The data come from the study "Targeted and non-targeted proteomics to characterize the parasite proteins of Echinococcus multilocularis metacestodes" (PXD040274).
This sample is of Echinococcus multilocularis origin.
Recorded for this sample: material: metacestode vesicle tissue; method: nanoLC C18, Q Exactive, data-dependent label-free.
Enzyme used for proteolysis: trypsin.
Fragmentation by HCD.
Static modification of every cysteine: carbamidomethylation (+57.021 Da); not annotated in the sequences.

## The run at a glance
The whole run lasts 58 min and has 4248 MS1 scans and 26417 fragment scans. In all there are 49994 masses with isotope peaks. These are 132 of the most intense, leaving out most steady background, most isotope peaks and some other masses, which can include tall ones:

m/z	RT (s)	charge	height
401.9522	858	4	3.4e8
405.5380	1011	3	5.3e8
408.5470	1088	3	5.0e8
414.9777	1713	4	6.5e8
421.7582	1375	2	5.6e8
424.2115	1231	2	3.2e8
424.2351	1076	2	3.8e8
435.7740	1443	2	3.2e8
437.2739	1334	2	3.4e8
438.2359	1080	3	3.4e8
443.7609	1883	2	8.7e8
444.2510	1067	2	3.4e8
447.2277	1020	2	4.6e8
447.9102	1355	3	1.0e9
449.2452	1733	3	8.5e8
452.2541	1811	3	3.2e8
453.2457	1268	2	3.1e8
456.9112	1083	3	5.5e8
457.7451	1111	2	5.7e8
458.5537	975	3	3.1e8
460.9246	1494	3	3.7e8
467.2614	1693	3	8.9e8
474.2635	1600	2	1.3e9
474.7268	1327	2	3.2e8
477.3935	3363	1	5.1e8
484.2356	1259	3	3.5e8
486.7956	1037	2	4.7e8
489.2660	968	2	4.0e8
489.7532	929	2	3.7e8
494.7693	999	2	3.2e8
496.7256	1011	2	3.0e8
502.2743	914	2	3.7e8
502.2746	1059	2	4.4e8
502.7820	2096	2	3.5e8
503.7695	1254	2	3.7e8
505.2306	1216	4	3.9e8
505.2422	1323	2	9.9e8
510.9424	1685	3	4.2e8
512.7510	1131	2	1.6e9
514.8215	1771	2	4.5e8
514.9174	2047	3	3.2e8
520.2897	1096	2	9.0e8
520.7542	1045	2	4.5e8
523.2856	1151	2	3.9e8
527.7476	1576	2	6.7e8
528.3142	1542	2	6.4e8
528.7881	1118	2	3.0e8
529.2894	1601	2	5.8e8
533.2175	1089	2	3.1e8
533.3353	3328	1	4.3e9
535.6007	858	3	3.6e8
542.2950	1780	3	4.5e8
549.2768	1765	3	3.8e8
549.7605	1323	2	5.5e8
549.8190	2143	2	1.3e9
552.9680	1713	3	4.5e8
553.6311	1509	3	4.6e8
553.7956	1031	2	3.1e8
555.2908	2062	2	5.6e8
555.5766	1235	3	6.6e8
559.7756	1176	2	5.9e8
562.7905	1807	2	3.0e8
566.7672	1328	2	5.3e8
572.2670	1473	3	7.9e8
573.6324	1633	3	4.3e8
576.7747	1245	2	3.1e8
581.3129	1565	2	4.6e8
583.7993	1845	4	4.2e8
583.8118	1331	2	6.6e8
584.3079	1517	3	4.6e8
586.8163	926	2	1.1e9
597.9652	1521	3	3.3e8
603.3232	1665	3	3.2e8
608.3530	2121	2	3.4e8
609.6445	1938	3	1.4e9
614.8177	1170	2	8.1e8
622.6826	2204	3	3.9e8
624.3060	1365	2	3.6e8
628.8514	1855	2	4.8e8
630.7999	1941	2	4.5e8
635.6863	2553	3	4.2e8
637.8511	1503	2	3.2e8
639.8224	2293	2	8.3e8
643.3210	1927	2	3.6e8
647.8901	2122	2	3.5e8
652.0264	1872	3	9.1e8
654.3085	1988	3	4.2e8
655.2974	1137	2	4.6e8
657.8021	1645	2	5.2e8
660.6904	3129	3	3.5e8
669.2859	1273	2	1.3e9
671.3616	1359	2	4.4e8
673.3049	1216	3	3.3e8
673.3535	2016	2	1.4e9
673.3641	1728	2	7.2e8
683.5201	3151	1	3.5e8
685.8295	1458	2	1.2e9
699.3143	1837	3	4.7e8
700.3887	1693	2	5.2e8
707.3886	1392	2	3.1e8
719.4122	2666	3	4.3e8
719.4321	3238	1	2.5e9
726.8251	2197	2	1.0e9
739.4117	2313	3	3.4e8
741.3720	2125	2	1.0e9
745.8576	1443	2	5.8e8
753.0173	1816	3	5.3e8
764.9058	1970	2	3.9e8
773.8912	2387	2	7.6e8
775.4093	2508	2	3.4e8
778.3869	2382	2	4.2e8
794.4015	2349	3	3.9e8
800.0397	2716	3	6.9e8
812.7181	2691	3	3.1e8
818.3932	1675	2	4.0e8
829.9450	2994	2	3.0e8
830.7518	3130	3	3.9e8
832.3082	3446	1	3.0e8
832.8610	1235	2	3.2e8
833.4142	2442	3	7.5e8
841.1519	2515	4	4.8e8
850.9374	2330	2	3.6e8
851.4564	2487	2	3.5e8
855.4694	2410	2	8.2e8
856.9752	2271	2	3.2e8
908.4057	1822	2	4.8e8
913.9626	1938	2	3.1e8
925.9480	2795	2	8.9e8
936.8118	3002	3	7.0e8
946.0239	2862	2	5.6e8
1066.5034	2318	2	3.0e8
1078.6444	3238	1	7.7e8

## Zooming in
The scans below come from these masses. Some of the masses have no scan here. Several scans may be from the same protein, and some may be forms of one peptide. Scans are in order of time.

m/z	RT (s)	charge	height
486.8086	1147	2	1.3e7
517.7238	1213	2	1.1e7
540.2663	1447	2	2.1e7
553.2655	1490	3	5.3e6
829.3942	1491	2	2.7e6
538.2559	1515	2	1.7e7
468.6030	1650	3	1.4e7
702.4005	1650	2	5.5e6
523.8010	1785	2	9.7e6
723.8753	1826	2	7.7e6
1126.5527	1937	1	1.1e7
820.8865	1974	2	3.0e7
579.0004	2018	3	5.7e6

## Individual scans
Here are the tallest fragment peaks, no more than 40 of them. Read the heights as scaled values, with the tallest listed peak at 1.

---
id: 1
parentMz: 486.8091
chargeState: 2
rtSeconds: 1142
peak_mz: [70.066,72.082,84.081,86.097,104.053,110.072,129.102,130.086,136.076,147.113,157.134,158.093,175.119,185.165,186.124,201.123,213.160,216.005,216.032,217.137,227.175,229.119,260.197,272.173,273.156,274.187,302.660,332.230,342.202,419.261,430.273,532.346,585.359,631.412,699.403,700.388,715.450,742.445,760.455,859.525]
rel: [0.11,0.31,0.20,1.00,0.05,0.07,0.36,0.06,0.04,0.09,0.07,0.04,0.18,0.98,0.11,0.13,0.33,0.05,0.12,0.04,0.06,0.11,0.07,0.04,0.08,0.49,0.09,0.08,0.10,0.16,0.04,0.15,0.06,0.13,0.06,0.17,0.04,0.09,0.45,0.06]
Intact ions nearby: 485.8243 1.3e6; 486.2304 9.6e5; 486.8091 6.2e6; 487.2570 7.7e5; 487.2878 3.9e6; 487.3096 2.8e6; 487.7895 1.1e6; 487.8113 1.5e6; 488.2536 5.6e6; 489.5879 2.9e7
Matched peaks: [(147.113, "y1 +K"), (332.230, "y3 +GK"), (419.261, "y4 +S"), (532.346, "y5 +L"), (631.412, "y6 +V"), (760.455, "y7 +E"), (859.525, "y8 +V"), (213.160, "b2 +LV"), (342.202, "b3 +E"), (129.102, "y1-H2O"), (130.086, "y1-NH3"), (742.445, "y7-H2O"), (185.165, "a2"), (186.124, "internal GK"), (201.123, "internal LS"), (229.119, "internal VE"), (273.156, "internal SGK"), (72.082, "imm(V)"), (84.081, "imm(K-NH3)"), (86.097, "imm(L/I)")]
Suggested sequence: LVEVLSGKK
Conf.: 99%
Protein: Filamin (EmuJ_000859700, A0A068YFL8)

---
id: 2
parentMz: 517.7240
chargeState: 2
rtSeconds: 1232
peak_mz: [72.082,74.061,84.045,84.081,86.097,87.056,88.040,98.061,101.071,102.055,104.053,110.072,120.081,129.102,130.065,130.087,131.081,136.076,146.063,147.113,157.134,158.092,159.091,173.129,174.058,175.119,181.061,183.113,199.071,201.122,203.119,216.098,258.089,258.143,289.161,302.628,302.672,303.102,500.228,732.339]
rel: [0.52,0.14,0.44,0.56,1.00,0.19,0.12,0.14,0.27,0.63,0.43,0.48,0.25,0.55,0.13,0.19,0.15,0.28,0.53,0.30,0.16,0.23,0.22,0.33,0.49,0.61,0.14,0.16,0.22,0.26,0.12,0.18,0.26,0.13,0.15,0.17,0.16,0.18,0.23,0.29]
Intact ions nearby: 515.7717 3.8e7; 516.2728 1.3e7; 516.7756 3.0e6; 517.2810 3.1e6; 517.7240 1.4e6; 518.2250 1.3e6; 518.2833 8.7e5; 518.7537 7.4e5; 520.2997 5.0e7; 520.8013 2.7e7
Matched peaks: none
Suggested sequence: not identified

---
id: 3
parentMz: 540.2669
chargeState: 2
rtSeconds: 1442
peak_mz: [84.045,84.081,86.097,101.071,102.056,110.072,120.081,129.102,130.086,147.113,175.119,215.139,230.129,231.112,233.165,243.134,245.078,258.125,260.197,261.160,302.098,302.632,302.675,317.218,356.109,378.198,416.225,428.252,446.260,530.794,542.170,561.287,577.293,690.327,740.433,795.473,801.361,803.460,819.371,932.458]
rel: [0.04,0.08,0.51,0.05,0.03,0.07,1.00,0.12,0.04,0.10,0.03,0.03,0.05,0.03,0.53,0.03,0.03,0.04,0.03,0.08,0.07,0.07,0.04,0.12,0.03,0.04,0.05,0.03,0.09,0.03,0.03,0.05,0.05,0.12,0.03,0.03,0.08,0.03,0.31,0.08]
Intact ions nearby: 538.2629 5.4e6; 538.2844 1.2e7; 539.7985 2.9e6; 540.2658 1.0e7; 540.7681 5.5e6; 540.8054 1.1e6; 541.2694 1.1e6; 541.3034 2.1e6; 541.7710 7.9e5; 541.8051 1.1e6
Matched peaks: [(147.113, "y1 +K"), (260.197, "y2 +L"), (317.218, "y3 +G"), (446.260, "y4 +E"), (561.287, "y5 +D"), (690.327, "y6 +E"), (819.371, "y7 +E"), (932.458, "y8 +L"), (261.160, "b2 +FL"), (129.102, "y1-H2O"), (130.086, "y1-NH3"), (428.252, "y4-H2O"), (801.361, "y7-H2O"), (233.165, "a2"), (215.139, "internal LE-CO"), (243.134, "internal LE"), (245.078, "internal ED"), (302.098, "internal DEG"), (84.045, "imm(E-H2O)"), (84.081, "imm(K-NH3)"), (86.097, "imm(L/I)"), (102.056, "imm(E)"), (120.081, "imm(F)")]
Suggested sequence: FLEEDEGLK
Conf.: 99%
Protein: Filamin (EmuJ_000859700, A0A068YFL8)

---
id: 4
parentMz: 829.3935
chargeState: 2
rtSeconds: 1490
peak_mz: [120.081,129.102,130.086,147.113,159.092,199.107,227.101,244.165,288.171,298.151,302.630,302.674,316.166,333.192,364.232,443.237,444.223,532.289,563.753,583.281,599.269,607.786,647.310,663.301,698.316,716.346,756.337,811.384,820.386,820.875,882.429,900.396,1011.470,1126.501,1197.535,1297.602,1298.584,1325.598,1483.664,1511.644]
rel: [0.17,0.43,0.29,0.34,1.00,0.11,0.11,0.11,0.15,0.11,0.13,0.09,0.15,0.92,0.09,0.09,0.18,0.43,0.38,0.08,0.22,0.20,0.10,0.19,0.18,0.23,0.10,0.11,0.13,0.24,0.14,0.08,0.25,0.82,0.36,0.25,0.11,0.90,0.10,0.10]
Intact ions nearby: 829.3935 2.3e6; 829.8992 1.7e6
Matched peaks: [(147.113, "y1 +K"), (333.192, "y2 +W"), (532.289, "y4 +AQ"), (647.310, "y5 +D"), (716.346, "y12++"), (227.101, "b2 +PQ[Deamidated]"), (583.281, "b5 +AER"), (698.316, "b6 +D"), (811.384, "b7 +L"), (882.429, "b8 +A"), (1011.470, "b9 +E"), (1126.501, "b10 +D"), (563.753, "b10++"), (1197.535, "b11 +A"), (599.269, "b11++"), (1325.598, "b12 +Q"), (663.301, "b12++"), (756.337, "b13++ +W"), (129.102, "y1-H2O"), (130.086, "y1-NH3"), (316.166, "y2-NH3"), (443.237, "y3-H2O"), (444.223, "y3-NH3"), (607.786, "y10-NH3++"), (199.107, "a2"), (1297.602, "a12"), (820.386, "prec-H2O++"), (820.875, "prec-NH3++"), (159.092, "imm(W)")]
Suggested sequence: PQ[Deamidated]AERDLAEDAQWK
Conf.: 98%
Protein: Filamin (EmuJ_000859700, A0A068YFL8)

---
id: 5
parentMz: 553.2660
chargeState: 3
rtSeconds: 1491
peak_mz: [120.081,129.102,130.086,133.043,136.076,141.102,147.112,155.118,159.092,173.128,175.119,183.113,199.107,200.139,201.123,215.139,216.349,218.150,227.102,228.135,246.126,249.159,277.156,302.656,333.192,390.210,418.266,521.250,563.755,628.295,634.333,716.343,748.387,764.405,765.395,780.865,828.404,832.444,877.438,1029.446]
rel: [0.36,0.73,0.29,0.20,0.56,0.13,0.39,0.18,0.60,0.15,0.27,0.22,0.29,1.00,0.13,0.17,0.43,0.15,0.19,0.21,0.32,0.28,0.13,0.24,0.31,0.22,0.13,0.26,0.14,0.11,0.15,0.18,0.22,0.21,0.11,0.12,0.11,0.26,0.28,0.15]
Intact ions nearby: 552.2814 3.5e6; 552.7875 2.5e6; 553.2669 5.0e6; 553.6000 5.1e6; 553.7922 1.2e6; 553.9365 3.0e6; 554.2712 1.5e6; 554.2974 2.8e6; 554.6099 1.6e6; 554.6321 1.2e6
Same neutral mass as scan 4, in a different charge state and at about the same time. Shared peaks include that scan's b2, b10++, y1, y2 and y12++.
Matched peaks: [(147.112, "y1 +K"), (333.192, "y2 +W"), (716.343, "y12++"), (780.865, "y13++ +Q[Deamidated]"), (227.102, "b2 +PQ[Deamidated]"), (563.755, "b10++"), (129.102, "y1-H2O"), (130.086, "y1-NH3"), (199.107, "a2"), (159.092, "imm(W)")]
Suggested sequence: PQ[Deamidated]AERDLAEDAQWK
Conf.: 80%
Other possibilities: something else, probability 20%
Protein: Filamin (EmuJ_000859700, A0A068YFL8), if the peptide is right

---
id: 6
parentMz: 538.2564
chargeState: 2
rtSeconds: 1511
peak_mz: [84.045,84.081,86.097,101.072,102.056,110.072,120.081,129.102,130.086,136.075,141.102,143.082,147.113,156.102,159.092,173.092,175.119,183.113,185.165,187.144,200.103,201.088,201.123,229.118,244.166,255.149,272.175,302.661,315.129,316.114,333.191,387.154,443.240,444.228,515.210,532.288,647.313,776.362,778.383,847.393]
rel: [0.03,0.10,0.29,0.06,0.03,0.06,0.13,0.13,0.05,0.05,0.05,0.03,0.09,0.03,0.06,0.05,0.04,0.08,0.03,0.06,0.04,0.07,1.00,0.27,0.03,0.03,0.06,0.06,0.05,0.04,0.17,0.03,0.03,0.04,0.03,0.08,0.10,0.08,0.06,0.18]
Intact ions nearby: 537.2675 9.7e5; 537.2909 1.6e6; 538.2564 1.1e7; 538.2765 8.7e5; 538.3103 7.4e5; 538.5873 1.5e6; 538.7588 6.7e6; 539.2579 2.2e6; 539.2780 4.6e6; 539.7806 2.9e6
Against scan 4, the neutral mass is about 582.27 Da lighter. Shared peaks include scan 4's y1, y2, y4 and y5.
Matched peaks: [(147.113, "y1 +K"), (333.191, "y2 +W"), (532.288, "y4 +AQ"), (647.313, "y5 +D"), (776.362, "y6 +E"), (847.393, "y7 +A"), (229.118, "b2 +DL"), (129.102, "y1-H2O"), (130.086, "y1-NH3"), (443.240, "y3-H2O"), (444.228, "y3-NH3"), (201.123, "a2"), (173.092, "internal AE-CO"), (200.103, "internal AQ"), (201.088, "internal AE"), (315.129, "internal DAQ"), (316.114, "internal AED"), (387.154, "internal AEDA"), (84.045, "imm(E-H2O)"), (84.081, "imm(K-NH3)"), (86.097, "imm(L/I)"), (101.072, "imm(Q)"), (102.056, "imm(E)"), (159.092, "imm(W)")]
Suggested sequence: DLAEDAQWK
Conf.: 99%
Protein: Filamin (EmuJ_000859700, A0A068YFL8)

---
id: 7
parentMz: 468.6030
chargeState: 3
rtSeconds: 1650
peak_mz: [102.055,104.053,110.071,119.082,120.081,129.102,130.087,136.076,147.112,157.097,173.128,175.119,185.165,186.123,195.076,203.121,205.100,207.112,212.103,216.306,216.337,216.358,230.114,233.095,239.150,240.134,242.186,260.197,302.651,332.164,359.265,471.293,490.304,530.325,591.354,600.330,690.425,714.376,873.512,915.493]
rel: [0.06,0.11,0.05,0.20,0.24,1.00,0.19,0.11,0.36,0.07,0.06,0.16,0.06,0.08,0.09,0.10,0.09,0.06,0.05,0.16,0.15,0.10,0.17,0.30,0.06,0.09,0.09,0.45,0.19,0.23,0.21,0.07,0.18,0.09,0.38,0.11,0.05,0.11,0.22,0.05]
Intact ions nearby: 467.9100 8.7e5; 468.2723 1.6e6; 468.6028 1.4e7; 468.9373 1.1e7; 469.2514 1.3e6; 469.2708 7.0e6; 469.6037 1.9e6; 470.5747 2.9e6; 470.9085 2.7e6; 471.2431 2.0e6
Matched peaks: [(147.112, "y1 +K"), (260.197, "y2 +L"), (359.265, "y3 +V"), (490.304, "y4 +M"), (591.354, "y5 +T"), (690.425, "y6 +V"), (230.114, "b2 +TQ"), (471.293, "b4 +KL"), (600.330, "b5 +E"), (714.376, "b6 +N"), (129.102, "y1-H2O"), (130.087, "y1-NH3"), (242.186, "y2-H2O"), (915.493, "y8-H2O"), (212.103, "b2-H2O"), (332.164, "internal VTM"), (102.055, "imm(E)"), (104.053, "imm(M)")]
Suggested sequence: TQKLENVTMVLK
Conf.: 99%
Protein: Filamin (EmuJ_000859700, A0A068YFL8)

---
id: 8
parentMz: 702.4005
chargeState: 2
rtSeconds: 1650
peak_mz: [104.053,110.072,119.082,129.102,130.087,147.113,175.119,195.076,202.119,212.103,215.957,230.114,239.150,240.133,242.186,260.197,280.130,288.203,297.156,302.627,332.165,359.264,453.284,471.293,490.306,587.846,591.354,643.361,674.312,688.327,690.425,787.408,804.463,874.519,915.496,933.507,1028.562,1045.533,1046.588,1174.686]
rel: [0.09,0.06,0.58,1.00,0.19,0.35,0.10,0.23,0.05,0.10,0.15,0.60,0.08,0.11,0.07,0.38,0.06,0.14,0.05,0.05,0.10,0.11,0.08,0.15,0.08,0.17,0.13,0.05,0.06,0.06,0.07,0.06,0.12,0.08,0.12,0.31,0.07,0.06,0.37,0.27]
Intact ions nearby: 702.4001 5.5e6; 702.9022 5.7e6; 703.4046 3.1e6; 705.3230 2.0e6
Same neutral mass as scan 7, in a different charge state and at about the same time. Recurring here: scan 7's b2, b4, y1, y2, y3, y4, y5 and y6.
Matched peaks: [(147.113, "y1 +K"), (260.197, "y2 +L"), (359.264, "y3 +V"), (490.306, "y4 +M"), (591.354, "y5 +T"), (690.425, "y6 +V"), (804.463, "y7 +N"), (933.507, "y8 +E"), (1046.588, "y9 +L"), (1174.686, "y10 +K"), (587.846, "y10++"), (230.114, "b2 +TQ"), (471.293, "b4 +KL"), (1045.533, "b9"), (129.102, "y1-H2O"), (130.087, "y1-NH3"), (242.186, "y2-H2O"), (915.496, "y8-H2O"), (643.361, "y11-NH3++"), (212.103, "b2-H2O"), (453.284, "b4-H2O"), (202.119, "a2"), (332.165, "internal VTM"), (104.053, "imm(M)")]
Suggested sequence: TQKLENVTMVLK
Conf.: 99%
Protein: Filamin (EmuJ_000859700, A0A068YFL8)

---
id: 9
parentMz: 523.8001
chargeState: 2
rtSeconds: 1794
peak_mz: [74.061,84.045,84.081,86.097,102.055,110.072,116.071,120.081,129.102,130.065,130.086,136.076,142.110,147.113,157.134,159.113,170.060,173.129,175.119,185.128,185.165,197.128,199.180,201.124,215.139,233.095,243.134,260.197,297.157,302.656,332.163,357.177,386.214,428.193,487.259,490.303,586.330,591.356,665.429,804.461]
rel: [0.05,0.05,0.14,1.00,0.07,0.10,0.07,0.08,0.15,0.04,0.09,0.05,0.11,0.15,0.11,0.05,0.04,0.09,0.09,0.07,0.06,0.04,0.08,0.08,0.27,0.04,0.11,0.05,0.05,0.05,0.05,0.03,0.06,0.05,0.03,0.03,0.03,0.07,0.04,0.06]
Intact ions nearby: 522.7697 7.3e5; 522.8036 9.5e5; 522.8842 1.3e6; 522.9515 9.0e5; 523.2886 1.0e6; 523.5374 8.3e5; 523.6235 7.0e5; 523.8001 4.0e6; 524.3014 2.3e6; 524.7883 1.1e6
Compared with scan 8, this peptide measures about 357.20 Da lighter. Recurring here: that scan's y1, y2, y4, y5 and y7.
Matched peaks: [(147.113, "y1 +K"), (260.197, "y2 +L"), (490.303, "y4 +MV"), (591.356, "y5 +T"), (804.461, "y7 +NV"), (243.134, "b2 +LE"), (357.177, "b3 +N"), (129.102, "y1-H2O"), (130.086, "y1-NH3"), (215.139, "a2"), (173.129, "internal VT-CO"), (201.124, "internal VT"), (233.095, "internal TM"), (332.163, "internal VTM"), (74.061, "imm(T)"), (84.045, "imm(E-H2O)"), (84.081, "imm(K-NH3)"), (86.097, "imm(L/I)"), (102.055, "imm(E)")]
Suggested sequence: LENVTMVLK
Conf.: 99%
Protein: Filamin (EmuJ_000859700, A0A068YFL8)

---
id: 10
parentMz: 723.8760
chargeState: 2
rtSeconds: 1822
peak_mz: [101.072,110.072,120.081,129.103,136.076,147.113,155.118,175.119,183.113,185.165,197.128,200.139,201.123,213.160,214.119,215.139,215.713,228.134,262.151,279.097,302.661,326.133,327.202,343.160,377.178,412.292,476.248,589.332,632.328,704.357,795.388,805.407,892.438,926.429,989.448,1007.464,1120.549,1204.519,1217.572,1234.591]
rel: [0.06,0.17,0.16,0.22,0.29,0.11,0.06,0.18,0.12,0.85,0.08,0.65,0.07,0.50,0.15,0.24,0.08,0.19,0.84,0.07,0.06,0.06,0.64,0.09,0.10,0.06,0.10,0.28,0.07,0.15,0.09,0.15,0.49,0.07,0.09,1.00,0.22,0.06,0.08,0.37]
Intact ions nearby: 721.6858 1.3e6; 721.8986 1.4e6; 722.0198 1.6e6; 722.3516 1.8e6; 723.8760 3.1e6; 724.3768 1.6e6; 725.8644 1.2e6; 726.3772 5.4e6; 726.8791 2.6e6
Matched peaks: [(175.119, "y1 +R"), (262.151, "y2 +S"), (377.178, "y3 +D"), (476.248, "y4 +V"), (589.332, "y5 +I"), (704.357, "y6 +D"), (805.407, "y7 +T"), (892.438, "y8 +S"), (1007.464, "y9 +D"), (1120.549, "y10 +I"), (1234.591, "y11 +N"), (213.160, "b2 +LV"), (327.202, "b3 +N"), (989.448, "y9-H2O"), (1217.572, "y11-NH3"), (185.165, "a2"), (200.139, "internal NI-CO"), (214.119, "internal VN"), (228.134, "internal NI"), (343.160, "internal NID")]
Suggested sequence: LVNIDSTDIVDSR
Conf.: 99%
Protein: Filamin (EmuJ_000859700, A0A068YFL8)

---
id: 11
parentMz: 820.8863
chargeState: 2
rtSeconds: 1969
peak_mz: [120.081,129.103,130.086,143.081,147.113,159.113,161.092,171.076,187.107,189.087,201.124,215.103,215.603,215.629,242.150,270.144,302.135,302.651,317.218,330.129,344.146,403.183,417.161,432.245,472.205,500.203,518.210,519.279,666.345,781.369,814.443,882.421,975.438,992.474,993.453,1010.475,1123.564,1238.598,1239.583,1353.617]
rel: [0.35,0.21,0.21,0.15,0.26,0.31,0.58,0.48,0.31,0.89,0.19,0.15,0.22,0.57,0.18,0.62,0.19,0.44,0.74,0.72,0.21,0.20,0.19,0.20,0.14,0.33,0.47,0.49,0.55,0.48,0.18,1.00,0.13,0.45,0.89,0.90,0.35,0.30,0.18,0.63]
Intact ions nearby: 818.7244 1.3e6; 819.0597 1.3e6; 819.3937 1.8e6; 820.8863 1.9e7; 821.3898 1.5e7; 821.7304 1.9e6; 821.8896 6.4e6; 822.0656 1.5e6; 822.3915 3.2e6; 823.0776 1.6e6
Matched peaks: [(147.113, "y1 +K"), (317.218, "y3 +GI"), (432.245, "y4 +D"), (519.279, "y5 +S"), (666.345, "y6 +F"), (781.369, "y7 +D"), (882.421, "y8 +T"), (1010.475, "y9 +Q"), (1123.564, "y10 +I"), (1238.598, "y11 +D"), (1353.617, "y12 +D"), (189.087, "b2 +TS"), (403.183, "b4 +VD"), (518.210, "b5 +D"), (975.438, "b9"), (129.103, "y1-H2O"), (130.086, "y1-NH3"), (992.474, "y9-H2O"), (993.453, "y9-NH3"), (171.076, "b2-H2O"), (270.144, "b3-H2O"), (500.203, "b5-H2O"), (161.092, "a2"), (159.113, "internal SV-CO"), (187.107, "internal SV"), (215.103, "internal VD"), (242.150, "internal IQ"), (302.135, "internal SVD"), (330.129, "internal VDD"), (344.146, "internal DDI"), (417.161, "internal SVDD"), (472.205, "internal DDIQ"), (120.081, "imm(F)")]
Suggested sequence: TSVDDIQTDFSDGIK
Conf.: 99%
Protein: Filamin (EmuJ_000859700, A0A068YFL8)

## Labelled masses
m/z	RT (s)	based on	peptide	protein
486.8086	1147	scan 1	LVEVLSGKK	Filamin (A0A068YFL8)
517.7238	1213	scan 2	unlabelled	-
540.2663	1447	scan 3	FLEEDEGLK	Filamin (A0A068YFL8)
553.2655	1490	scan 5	PQ[Deamidated]AERDLAEDAQWK (uncertain)	Filamin (A0A068YFL8), if the peptide is right
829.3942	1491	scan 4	PQ[Deamidated]AERDLAEDAQWK	Filamin (A0A068YFL8)
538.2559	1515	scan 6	DLAEDAQWK	Filamin (A0A068YFL8)
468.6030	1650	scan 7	TQKLENVTMVLK	Filamin (A0A068YFL8)
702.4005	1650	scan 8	TQKLENVTMVLK	Filamin (A0A068YFL8)
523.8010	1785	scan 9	LENVTMVLK	Filamin (A0A068YFL8)
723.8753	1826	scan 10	LVNIDSTDIVDSR	Filamin (A0A068YFL8)
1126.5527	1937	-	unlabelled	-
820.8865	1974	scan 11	TSVDDIQTDFSDGIK	Filamin (A0A068YFL8)
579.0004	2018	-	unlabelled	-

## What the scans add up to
- Scans 1, 3, 4, 6, 7, 8, 9, 10 and 11: 8 peptides of Filamin (EmuJ_000859700, A0A068YFL8). These scans cover residues 2-15, 35-49, 53-61 and 73-106 of its 2346 residues. Scan 5 may belong here too.